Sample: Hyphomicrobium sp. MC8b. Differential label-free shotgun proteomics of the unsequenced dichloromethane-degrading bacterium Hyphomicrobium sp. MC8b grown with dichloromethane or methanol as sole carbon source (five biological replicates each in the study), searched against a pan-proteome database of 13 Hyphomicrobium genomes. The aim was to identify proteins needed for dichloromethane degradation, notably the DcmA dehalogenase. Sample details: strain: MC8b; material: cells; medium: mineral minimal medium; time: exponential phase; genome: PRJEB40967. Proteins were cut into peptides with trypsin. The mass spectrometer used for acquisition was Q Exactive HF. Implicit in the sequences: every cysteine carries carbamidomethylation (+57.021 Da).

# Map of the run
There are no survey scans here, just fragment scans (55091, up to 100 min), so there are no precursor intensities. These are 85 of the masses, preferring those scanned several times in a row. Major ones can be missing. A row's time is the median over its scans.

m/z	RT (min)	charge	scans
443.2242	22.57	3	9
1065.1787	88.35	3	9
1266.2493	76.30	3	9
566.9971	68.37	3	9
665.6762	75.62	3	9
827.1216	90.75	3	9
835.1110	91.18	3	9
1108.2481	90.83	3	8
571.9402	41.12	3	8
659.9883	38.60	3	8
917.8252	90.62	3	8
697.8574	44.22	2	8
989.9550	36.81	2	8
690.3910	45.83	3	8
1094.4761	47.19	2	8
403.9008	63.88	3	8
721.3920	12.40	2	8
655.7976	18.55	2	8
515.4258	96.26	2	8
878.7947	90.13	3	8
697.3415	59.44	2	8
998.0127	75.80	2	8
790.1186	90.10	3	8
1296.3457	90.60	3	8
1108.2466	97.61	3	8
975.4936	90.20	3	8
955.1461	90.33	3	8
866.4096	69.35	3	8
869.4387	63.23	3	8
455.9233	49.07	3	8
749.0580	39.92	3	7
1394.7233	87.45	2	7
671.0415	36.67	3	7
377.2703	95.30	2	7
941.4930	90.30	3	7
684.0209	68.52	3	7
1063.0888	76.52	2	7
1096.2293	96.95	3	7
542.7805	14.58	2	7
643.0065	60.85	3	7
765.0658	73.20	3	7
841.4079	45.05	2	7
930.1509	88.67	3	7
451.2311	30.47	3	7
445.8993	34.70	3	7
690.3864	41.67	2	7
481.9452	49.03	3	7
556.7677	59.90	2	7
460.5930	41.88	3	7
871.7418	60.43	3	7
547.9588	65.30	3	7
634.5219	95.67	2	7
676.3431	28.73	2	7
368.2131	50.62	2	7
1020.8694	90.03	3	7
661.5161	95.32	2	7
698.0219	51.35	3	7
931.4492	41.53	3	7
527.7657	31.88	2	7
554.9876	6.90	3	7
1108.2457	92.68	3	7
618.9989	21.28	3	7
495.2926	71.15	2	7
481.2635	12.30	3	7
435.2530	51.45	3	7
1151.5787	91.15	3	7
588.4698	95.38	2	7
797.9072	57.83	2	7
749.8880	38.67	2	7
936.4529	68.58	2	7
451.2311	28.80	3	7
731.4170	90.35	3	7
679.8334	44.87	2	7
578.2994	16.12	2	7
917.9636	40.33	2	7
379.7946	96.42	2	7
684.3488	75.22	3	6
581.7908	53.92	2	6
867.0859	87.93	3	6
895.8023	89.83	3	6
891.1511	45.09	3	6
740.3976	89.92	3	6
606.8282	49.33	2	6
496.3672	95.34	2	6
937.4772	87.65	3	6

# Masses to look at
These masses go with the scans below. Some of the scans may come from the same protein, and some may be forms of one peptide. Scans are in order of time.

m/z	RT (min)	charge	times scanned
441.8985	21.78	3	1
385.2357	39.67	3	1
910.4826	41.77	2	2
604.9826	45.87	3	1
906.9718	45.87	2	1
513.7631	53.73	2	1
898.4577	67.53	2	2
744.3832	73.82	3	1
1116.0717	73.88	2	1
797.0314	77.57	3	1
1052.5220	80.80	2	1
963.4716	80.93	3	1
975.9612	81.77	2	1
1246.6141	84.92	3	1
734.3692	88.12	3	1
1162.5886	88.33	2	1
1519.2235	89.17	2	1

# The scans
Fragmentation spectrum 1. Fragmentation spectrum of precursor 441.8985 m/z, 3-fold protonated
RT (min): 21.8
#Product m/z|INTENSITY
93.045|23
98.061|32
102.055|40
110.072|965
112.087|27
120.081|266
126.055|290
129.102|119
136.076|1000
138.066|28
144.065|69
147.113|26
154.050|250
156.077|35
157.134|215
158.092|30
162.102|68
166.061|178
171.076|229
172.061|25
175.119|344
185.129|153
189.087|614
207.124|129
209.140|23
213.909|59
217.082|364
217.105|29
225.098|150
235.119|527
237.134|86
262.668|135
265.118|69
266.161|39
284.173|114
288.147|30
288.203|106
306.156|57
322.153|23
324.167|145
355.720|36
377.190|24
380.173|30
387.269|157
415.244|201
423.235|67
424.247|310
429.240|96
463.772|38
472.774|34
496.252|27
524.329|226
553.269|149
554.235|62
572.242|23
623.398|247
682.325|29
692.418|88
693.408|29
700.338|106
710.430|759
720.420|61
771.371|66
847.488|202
Fragment ions:
102.055: E immonium
110.072: H immonium
112.087: R-NH3 immonium
136.076: Y immonium
158.092: y1-NH3
175.119: y1
189.087: a2
207.124: int PH-CO
209.140: int VH-CO
217.082: b2
225.098: int HS
235.119: int PH
237.134: int VH
262.668: y4 2+
288.203: y2
306.156: int HSV-H2O
322.153: int PHS
324.167: int HSV
355.720: y6 2+
387.269: y3
415.244: y7-H2O 2+
423.235: int SVHV
424.247: y7 2+
463.772: y8-H2O 2+
472.774: y8 2+
524.329: y4
623.398: y5
692.418: y6-H2O
693.408: y6-NH3
710.430: y6
847.488: y7
Best hit: SEYPHSVHVLR, probability 99%

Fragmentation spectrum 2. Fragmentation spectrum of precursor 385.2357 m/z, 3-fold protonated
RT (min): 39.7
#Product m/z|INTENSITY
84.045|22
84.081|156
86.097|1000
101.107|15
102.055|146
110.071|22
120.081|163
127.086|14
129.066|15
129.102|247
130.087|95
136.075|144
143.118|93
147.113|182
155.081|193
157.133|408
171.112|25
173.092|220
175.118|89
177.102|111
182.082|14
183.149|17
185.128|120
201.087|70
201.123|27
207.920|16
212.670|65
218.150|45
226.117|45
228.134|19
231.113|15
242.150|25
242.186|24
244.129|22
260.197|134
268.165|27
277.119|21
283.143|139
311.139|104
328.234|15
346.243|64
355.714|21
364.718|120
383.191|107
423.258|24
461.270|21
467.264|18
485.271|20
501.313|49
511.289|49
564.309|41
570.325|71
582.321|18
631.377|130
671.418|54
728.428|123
Fragment ions:
84.081: K-NH3 immonium
86.097: L/I immonium
101.107: K immonium
127.086: int PG-CO
129.066: int AG
129.102: y1-H2O
130.087: y1-NH3
143.118: int GL-CO
147.113: y1
155.081: int PG
157.133: a2
171.112: int GL
185.128: b2
201.123: y2-NH3
218.150: y2
242.150: int LAG
244.129: int DK
268.165: int GLP
328.234: y3-H2O
346.243: y3
355.714: y7-H2O 2+
364.718: y7 2+
383.191: int PGID
461.270: y4
511.289: int PGIDK
582.321: int PGIDKA
631.377: y6
728.428: y7
Best hit: ALAGLPGIDKAK, probability 95%

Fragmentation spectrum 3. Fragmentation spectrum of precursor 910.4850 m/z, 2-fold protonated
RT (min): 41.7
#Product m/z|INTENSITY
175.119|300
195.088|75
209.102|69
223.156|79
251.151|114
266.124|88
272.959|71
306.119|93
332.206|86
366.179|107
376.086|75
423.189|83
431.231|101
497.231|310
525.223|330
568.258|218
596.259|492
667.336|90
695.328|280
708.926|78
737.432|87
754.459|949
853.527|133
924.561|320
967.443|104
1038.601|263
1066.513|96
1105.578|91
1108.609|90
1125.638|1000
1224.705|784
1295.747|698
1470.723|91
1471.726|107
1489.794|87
Fragment ions: nothing assigned
Best hit: none found

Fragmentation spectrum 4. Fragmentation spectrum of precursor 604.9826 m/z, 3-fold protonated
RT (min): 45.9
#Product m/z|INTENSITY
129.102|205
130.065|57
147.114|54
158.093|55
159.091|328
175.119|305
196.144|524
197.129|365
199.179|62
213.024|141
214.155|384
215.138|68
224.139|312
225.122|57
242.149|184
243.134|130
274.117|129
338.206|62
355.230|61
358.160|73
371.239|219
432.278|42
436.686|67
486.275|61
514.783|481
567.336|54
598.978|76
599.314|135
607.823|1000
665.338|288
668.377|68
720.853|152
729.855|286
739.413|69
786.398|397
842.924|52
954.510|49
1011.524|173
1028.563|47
Fragment ions:
158.093: y1-NH3
159.091: W immonium
175.119: y1
197.129: int PV
214.155: a2
215.138: int IE-CO
224.139: b2-H2O
225.122: b2-NH3
242.149: b2
243.134: int IE
338.206: b3-NH3
355.230: b3
358.160: int IED
371.239: y3
486.275: y10 2+
514.783: y11 2+
567.336: y5-NH3
598.978: parent-H2O 3+
599.314: b5
607.823: y12 2+
665.338: y13 2+
668.377: y6-NH3
720.853: y14-H2O 2+
729.855: y14 2+
739.413: y7-NH3
786.398: y15 2+
954.510: y10-NH3
1011.524: y11-NH3
1028.563: y11
Best hit: QLIEDWGGGTATGRPVR, probability 99%

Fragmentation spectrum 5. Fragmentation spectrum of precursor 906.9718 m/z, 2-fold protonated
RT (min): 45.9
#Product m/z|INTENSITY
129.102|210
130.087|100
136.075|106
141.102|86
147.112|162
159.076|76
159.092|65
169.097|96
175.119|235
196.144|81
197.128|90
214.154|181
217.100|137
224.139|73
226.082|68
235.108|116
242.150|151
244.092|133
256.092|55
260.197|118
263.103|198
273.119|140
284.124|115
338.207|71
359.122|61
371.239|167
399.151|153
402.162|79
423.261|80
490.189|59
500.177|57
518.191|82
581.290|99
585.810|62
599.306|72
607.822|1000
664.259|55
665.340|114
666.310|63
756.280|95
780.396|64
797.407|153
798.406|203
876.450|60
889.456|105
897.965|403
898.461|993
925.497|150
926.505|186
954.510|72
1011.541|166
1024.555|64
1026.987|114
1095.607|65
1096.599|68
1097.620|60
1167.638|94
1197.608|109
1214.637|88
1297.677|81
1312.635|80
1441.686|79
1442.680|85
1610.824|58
The same neutral mass as scan 4, in a different charge state and at about the same time. Shared peaks include that scan's b2, b5, y1, y3, y12 2+ and y13 2+.
Fragment ions:
159.076: int GT
159.092: W immonium
175.119: y1
197.128: int PV
214.154: a2
224.139: b2-H2O
242.150: b2
273.119: int GGGT
338.207: b3-NH3
371.239: y3
581.290: b5-H2O
599.306: b5
607.822: y12 2+
665.340: y13 2+
897.965: parent-H2O 2+
898.461: parent-NH3 2+
954.510: y10-NH3
1011.541: y11-NH3
1197.608: y12-NH3
1214.637: y12
1312.635: y13-NH3
1441.686: y14-NH3
1442.680: y14-NH3 M+1
Best hit: QLIEDWGGGTATGRPVR, probability 90%

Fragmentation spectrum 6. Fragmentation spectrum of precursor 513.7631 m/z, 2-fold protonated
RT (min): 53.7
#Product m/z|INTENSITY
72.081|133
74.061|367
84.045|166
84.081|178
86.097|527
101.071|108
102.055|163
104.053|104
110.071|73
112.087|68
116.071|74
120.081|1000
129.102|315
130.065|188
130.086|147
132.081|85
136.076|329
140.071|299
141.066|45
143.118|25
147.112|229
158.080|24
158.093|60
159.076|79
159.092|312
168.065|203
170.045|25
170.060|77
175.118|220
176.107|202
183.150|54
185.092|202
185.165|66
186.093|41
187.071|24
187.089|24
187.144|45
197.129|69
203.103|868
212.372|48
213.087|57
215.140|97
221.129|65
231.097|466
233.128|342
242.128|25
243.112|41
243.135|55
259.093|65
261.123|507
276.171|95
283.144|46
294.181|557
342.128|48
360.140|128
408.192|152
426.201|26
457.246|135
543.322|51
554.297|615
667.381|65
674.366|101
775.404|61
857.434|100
Fragment ions:
74.061: a1
84.045: E-H2O immonium
84.081: K-NH3 immonium
86.097: L/I immonium
102.055: E immonium
120.081: F immonium
129.102: y1-H2O
130.086: y1-NH3
136.076: Y immonium
147.112: y1
203.103: a2
213.087: b2-H2O
215.140: int EI-CO
231.097: b2
233.128: int PY-CO
243.135: int EI
259.093: int EE
261.123: int PY
276.171: y2-H2O
294.181: y2
342.128: b3-H2O
360.140: b3
408.192: int PYF
457.246: y3
554.297: y4
667.381: y5
Best hit: TEEIPYFK, probability 99%

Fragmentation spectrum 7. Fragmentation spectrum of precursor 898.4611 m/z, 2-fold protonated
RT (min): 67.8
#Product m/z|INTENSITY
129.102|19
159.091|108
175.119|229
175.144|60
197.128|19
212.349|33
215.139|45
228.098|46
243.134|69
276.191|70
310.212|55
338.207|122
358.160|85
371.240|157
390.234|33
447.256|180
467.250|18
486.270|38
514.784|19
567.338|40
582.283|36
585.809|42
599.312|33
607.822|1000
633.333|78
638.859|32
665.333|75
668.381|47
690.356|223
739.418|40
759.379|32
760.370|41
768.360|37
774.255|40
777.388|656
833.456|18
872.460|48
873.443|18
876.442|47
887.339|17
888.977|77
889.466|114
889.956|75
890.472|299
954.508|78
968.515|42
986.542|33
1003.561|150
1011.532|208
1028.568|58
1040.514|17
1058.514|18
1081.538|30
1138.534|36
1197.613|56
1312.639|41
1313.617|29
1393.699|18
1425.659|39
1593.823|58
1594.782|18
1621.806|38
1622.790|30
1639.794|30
Relative to scan 4, the neutral mass is about 17.02 Da lighter. Recurring here: that scan's y1, y3, y10 2+, y11, y11 2+, y12 2+ and y13 2+. Moved by the same mass: scan 4's b3 to 338.207, b5 to 582.283.
Fragment ions:
159.091: W immonium
175.119: y1
197.128: a2
215.139: int IE-CO
243.134: int IE
310.212: a3
338.207: b3
358.160: int IED
371.240: y3
467.250: b4
486.270: y10 2+
514.784: y11 2+
567.338: y5-NH3
582.283: b5
599.312: y12-NH3 2+
607.822: y12 2+
665.333: y13 2+
668.381: y6-NH3
739.418: y7-NH3
768.360: b6
777.388: y15-H2O 2+
889.466: parent-H2O 2+
889.956: parent-NH3 2+
954.508: y10-NH3
1011.532: y11-NH3
1028.568: y11
1197.613: y12-NH3
1312.639: y13-NH3
1425.659: b14
1621.806: b16
Best hit: (pyro)-QLIEDWGGGTATGRPVR, probability 90%

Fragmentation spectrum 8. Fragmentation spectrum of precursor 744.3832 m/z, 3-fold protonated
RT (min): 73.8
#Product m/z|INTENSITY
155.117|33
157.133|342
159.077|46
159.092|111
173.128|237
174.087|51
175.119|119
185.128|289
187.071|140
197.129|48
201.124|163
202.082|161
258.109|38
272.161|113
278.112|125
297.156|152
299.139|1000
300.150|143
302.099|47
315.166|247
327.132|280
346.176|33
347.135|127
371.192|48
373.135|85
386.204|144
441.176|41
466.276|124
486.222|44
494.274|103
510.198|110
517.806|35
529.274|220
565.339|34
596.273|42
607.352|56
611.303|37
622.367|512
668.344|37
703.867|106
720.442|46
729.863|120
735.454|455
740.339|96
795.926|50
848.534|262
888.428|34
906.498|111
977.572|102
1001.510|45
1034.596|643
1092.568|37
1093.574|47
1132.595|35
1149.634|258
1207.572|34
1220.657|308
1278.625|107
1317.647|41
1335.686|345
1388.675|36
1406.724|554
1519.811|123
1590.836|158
Fragment ions:
157.133: int IA-CO
159.077: int AD-CO
173.128: int SI-CO
174.087: int NS-CO
185.128: int IA
187.071: int AD
201.124: int SI
202.082: int NS
258.109: int ADA
272.161: int SIA
278.112: int YN
297.156: int NSI-H2O
299.139: a2
302.099: int DAD
315.166: int NSI
327.132: b2
371.192: int AIAD
373.135: int ADAD
386.204: int NSIA
441.176: b3
466.276: y3
510.198: b4-H2O
517.806: y9 2+
565.339: y4
622.367: y5
668.344: y12 2+
703.867: y13 2+
735.454: y6
795.926: y15 2+
848.534: y7
977.572: y8
1034.596: y9
1132.595: y10-NH3
1149.634: y10
1220.657: y11
1335.686: y12
1406.724: y13
1519.811: y14
1590.836: y15
Best hit: YYNSIAIADADGEILGVYRK, probability 99%

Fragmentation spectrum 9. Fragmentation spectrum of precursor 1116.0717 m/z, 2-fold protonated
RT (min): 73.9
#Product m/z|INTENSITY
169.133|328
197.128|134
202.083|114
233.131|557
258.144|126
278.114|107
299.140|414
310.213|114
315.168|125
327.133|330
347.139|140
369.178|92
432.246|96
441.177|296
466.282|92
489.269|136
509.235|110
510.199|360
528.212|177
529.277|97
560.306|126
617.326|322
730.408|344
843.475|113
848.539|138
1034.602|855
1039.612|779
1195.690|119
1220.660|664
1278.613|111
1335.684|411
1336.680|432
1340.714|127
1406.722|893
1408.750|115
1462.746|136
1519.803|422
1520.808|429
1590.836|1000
The same neutral mass as scan 8, at another charge and at about the same time. Recurring here: scan 8's y3, y7, y9, y11, y12, y13, y14 and y15.
Fragment ions:
202.083: int NS
278.114: int YN
299.140: a2
315.168: int NSI
327.133: b2
441.177: b3
466.282: y3
510.199: b4-H2O
528.212: b4
843.475: y16-H2O 2+
848.539: y7
1034.602: y9
1220.660: y11
1335.684: y12
1336.680: y12 M+1
1406.722: y13
1519.803: y14
1520.808: y14 M+1
1590.836: y15
Best hit: YYNSIAIADADGEILGVYRK, probability 99%

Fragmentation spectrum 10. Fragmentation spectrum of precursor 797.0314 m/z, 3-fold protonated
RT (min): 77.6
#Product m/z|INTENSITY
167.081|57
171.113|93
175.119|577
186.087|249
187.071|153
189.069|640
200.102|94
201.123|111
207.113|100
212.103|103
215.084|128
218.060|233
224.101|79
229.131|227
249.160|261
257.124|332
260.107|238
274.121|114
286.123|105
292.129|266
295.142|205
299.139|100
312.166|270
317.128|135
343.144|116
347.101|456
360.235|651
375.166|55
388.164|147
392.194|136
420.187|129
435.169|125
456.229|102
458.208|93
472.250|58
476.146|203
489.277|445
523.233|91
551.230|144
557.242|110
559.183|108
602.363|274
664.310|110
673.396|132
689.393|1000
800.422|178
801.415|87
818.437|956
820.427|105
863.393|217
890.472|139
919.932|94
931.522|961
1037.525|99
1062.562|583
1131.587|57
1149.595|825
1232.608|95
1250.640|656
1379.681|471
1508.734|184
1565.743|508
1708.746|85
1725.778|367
Fragment ions:
175.119: y1
186.087: int GAG
187.071: int GE
189.069: b2
200.102: int AGA
201.123: int SI
218.060: int CG
257.124: int GAGA
260.107: b3
274.121: int IC
292.129: int GAY
317.128: b4
347.101: int CGE
360.235: y3
388.164: b5
472.250: y4-NH3
476.146: int CGEE
489.277: y4
523.233: a6
551.230: b6
602.363: y5
664.310: b7
689.393: y6
800.422: y7-H2O
801.415: y7-NH3
818.437: y7
863.393: y15 2+
919.932: y16 2+
931.522: y8
1062.562: y9
1131.587: y10-H2O
1149.595: y10
1250.640: y11
1379.681: y12
1508.734: y13
1565.743: y14
1708.746: y15-NH3
1725.778: y15
Best hit: MGAGAYICGEETSMLESIEGKR, probability 99%

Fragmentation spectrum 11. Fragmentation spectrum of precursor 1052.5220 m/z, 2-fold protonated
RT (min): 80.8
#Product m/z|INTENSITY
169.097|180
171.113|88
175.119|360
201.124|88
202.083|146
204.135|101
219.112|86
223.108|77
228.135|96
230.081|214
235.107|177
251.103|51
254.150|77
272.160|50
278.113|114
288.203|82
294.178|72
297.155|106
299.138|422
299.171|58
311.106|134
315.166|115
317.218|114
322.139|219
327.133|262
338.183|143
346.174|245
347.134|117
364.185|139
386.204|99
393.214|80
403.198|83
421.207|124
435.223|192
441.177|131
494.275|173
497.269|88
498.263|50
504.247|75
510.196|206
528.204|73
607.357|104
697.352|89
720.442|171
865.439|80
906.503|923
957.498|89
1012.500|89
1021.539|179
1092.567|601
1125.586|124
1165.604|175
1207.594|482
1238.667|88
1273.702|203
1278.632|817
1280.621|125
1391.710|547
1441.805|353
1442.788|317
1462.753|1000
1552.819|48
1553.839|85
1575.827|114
Fragment ions:
171.113: int LG
175.119: y1
201.124: int SI
202.083: int NS
254.150: int SIA-H2O
272.160: int SIA
278.113: int YN
297.155: int NSI-H2O
299.138: a2
315.166: int NSI
327.133: b2
338.183: y2
386.204: int NSIA
441.177: b3
494.275: y4
510.196: b4-H2O
528.204: b4
607.357: y5
720.442: y6
906.503: y8
1021.539: y9
1092.567: y10
1207.594: y11
1278.632: y12
1391.710: y13
1462.753: y14
1575.827: y15
Best hit: YYNSIAIADADGEILGVYR selected as M+1, probability 99%

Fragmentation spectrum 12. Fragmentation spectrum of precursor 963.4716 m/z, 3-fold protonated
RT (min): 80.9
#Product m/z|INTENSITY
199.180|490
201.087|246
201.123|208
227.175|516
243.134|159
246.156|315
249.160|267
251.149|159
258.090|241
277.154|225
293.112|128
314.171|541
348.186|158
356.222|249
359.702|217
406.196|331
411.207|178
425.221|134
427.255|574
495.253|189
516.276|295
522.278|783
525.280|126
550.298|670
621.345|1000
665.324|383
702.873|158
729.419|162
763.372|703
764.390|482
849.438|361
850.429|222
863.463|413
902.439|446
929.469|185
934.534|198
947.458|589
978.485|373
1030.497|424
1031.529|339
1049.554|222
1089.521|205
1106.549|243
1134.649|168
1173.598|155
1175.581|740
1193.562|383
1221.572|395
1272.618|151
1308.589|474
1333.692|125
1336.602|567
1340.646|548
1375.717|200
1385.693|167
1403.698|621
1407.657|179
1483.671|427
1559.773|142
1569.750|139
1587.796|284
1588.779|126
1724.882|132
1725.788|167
Fragment ions:
314.171: int DVV
359.702: b6 2+
425.221: b7 2+
516.276: b9-H2O 2+
522.278: b4
525.280: b9 2+
550.298: y4
621.345: b5
665.324: y5
702.873: b13 2+
764.390: y6
849.438: b7
863.463: y7
978.485: y8
1049.554: b9
1089.521: y9-NH3
1106.549: y9
1221.572: y10
1333.692: b12
1336.602: y11
1483.671: y12
Best hit: IRHDVPMLSLGNAFDDQDVVDFVER selected as M+1, probability 99%

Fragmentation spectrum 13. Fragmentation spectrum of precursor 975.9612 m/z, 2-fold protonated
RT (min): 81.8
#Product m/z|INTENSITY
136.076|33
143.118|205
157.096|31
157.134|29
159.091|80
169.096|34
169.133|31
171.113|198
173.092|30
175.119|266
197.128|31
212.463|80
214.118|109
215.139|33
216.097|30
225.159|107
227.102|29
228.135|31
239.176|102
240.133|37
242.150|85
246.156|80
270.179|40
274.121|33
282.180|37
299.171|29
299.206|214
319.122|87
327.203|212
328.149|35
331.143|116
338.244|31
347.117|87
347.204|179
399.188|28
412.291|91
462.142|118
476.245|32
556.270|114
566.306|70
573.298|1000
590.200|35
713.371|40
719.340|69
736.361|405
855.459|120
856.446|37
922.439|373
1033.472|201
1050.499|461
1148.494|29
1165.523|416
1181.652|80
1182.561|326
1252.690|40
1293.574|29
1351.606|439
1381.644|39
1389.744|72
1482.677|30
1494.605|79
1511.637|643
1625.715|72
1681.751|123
Fragment ions:
136.076: Y immonium
143.118: a2
157.096: int GV
159.091: W immonium
171.113: b2
175.119: y1
214.118: int GVG
246.156: y2
270.179: b3
274.121: int IC
299.206: a4
319.122: int CW-CO
327.203: b4
328.149: int PE(me)S
331.143: int GIC
347.117: int CW
399.188: int PE(me)SA
462.142: int CWD
476.245: y4
556.270: y5-NH3
573.298: y5
590.200: int CWDQ
719.340: y6-NH3
736.361: y6
922.439: y7
1033.472: y8-NH3
1050.499: y8
1148.494: y9-NH3
1165.523: y9
1351.606: y10
1494.605: y11-NH3
1511.637: y11
1681.751: y13
Best hit: IGVGICWDQWYPE(me)SAR, probability 45%

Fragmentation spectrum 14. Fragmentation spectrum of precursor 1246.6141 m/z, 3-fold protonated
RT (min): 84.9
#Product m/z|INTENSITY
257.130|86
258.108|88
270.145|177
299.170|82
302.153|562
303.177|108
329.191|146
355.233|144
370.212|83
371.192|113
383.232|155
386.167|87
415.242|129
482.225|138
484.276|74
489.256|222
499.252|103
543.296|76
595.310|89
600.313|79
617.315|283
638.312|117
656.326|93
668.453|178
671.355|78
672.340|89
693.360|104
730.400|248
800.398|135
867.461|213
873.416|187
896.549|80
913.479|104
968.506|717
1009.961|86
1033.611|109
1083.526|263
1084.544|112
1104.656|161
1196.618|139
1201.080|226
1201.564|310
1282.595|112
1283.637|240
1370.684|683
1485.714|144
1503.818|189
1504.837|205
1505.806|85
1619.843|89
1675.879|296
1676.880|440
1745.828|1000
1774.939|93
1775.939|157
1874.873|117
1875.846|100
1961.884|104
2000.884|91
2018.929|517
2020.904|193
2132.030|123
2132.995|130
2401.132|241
Fragment ions:
258.108: int GAE
270.145: int PTA
299.170: int LQG
302.153: b3
303.177: y2
371.192: int GAEI
383.232: int PTAI
386.167: int QGAE
415.242: b4
489.256: y3
543.296: b5
600.313: b6
617.315: y4
671.355: b7
730.400: y5
800.398: b8
867.461: y6
913.479: b9
968.506: y7
1083.526: y8
1196.618: y9
1775.939: b17
Best hit: AMVLQGAEILFYPTAIGSEPYDATLDTHLQWQR selected as M+3, probability 90%

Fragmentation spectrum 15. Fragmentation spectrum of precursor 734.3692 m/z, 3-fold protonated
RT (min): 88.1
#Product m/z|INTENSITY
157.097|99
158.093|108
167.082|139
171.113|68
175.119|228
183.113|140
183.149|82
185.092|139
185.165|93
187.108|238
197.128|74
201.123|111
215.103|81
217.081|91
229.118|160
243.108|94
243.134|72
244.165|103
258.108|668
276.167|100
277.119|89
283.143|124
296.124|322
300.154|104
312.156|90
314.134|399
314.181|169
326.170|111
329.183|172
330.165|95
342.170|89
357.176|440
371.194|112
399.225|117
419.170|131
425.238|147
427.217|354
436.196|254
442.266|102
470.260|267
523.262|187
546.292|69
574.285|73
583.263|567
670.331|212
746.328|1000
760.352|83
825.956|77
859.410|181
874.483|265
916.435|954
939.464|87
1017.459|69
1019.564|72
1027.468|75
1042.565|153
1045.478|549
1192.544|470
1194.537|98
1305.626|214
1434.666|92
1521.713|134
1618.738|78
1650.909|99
Fragment ions:
157.097: int PS-CO
158.093: y1-NH3
167.082: int PS-H2O
171.113: int GI
175.119: y1
185.092: int PS
201.123: int Q(deam)V-CO
217.081: int SE
229.118: int Q(deam)V
243.134: int EL
258.108: b3
276.167: y2
277.119: int FE
296.124: int PSE-H2O
300.154: int AQ(deam)V
312.156: int SEL-H2O
314.134: int PSE
329.183: a4
330.165: int SEL
357.176: b4
419.170: y3-NH3
427.217: int LPSE
436.196: y3
442.266: a5
470.260: b5
574.285: int PSELF
583.263: y4
746.328: y5
859.410: y6
916.435: y7
1027.468: y8-H2O
1045.478: y8
1192.544: y9
1305.626: y10
1434.666: y11
1521.713: y12
1618.738: y13
Best hit: GAQ(deam)VILPSELFEGIYFCTR, probability 95%

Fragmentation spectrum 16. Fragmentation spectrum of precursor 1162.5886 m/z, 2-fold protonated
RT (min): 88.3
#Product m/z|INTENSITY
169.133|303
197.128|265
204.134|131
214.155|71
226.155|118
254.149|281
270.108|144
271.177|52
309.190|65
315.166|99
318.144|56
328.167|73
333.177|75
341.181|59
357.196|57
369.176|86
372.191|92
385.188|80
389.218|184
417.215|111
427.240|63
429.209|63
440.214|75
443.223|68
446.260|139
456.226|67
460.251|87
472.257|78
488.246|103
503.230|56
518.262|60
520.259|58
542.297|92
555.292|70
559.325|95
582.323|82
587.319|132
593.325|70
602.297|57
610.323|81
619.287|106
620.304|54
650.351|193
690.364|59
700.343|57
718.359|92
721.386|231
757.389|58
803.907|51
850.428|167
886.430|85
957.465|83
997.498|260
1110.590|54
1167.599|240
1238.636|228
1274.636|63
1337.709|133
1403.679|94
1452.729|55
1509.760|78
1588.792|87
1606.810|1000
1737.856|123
Fragment ions: nothing assigned
Best hit: unidentified

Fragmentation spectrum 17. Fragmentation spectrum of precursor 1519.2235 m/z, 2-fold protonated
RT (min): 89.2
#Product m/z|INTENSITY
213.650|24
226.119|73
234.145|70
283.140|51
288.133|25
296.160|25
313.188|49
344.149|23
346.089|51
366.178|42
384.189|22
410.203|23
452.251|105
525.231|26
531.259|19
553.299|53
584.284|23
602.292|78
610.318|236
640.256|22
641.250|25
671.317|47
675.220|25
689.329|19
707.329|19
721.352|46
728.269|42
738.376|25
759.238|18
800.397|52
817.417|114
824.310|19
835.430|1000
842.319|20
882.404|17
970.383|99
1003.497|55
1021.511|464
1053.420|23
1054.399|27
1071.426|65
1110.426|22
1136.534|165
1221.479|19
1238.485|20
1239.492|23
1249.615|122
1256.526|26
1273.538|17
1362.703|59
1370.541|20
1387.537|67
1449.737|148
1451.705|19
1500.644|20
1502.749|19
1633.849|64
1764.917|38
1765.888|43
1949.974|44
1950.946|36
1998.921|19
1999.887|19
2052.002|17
Fragment ions:
226.119: int PQ
234.145: y2
283.140: int PQG
296.160: b3-NH3
313.188: b3
346.089: int DDD
384.189: int PQGT
410.203: b4-H2O
452.251: y4
525.231: b5-H2O
531.259: int PQGTF
553.299: y5
602.292: int PQGTFA
610.318: y6
640.256: b6-H2O
721.352: y7-NH3
728.269: b7-NH3
738.376: y7
835.430: y8
842.319: b8-NH3
970.383: b9-NH3
1003.497: y9-H2O
1021.511: y9
1071.426: b10-NH3
1136.534: y10
1249.615: y11
1273.538: b12
1362.703: y12
1387.537: b13-NH3
1449.737: y13
1502.749: y14-H2O
1633.849: y15
1764.917: y16
1949.974: y18
1998.921: b19-H2O
1999.887: b19-NH3
Best hit: QAIDDDSNQTGQMLASLLDWPQGTFASK, probability 90%

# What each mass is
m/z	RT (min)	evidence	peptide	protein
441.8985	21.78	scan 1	SEYPHSVHVLR	Formate dehydrogenase beta subunit (A0A1I7MZG5)
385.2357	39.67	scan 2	ALAGLPGIDKAK	glutamine--fructose-6-phosphate transaminase (isomerizing) (A0A1I7NRR1)
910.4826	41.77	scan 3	unknown	-
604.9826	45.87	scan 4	QLIEDWGGGTATGRPVR	Formate dehydrogenase beta subunit (A0A1I7MZG5)
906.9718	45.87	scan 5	QLIEDWGGGTATGRPVR	Formate dehydrogenase beta subunit (A0A1I7MZG5)
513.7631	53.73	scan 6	TEEIPYFK	Formate dehydrogenase beta subunit (A0A1I7MZG5)
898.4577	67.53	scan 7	(pyro)-QLIEDWGGGTATGRPVR	Formate dehydrogenase beta subunit (A0A1I7MZG5)
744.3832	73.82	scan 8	YYNSIAIADADGEILGVYRK	a variant or close relative of N-carbamoylputrescine amidase (N0BBN0)
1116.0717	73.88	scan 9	YYNSIAIADADGEILGVYRK	a variant or close relative of N-carbamoylputrescine amidase (N0BBN0)
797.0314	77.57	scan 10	MGAGAYICGEETSMLESIEGKR	Formate dehydrogenase beta subunit (A0A1I7MZG5)
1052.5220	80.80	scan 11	YYNSIAIADADGEILGVYR selected as M+1	a variant or close relative of N-carbamoylputrescine amidase (N0BBN0)
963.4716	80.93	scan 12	IRHDVPMLSLGNAFDDQDVVDFVER selected as M+1	ligA
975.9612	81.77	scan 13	IGVGICWDQWYPE(me)SAR (only a guess)	a variant or close relative of N-carbamoylputrescine amidase (N0BBN0), if the peptide is right
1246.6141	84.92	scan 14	AMVLQGAEILFYPTAIGSEPYDATLDTHLQWQR selected as M+3	N-carbamoylputrescine amidase (N0BBN0)
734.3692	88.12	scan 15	GAQ(deam)VILPSELFEGIYFCTR	N-carbamoylputrescine amidase (N0BBN0)
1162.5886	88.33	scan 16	unknown	-
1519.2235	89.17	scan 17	QAIDDDSNQTGQMLASLLDWPQGTFASK	-

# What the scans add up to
- Scans 1, 4, 5, 6, 7 and 10: 4 peptides of Formate dehydrogenase beta subunit (SAMN04488557_0829, A0A1I7MZG5, Hyphomicrobium facile). These scans cover residues 92-99, 223-233, 262-283 and 361-377 of its 521 residues.
- Scans 8, 9, 11, 14 and 15: 4 peptides of N-carbamoylputrescine amidase (HYPDE_40043, N0BBN0, Hyphomicrobium denitrificans) or of its close relatives. Scan 13 may belong here too.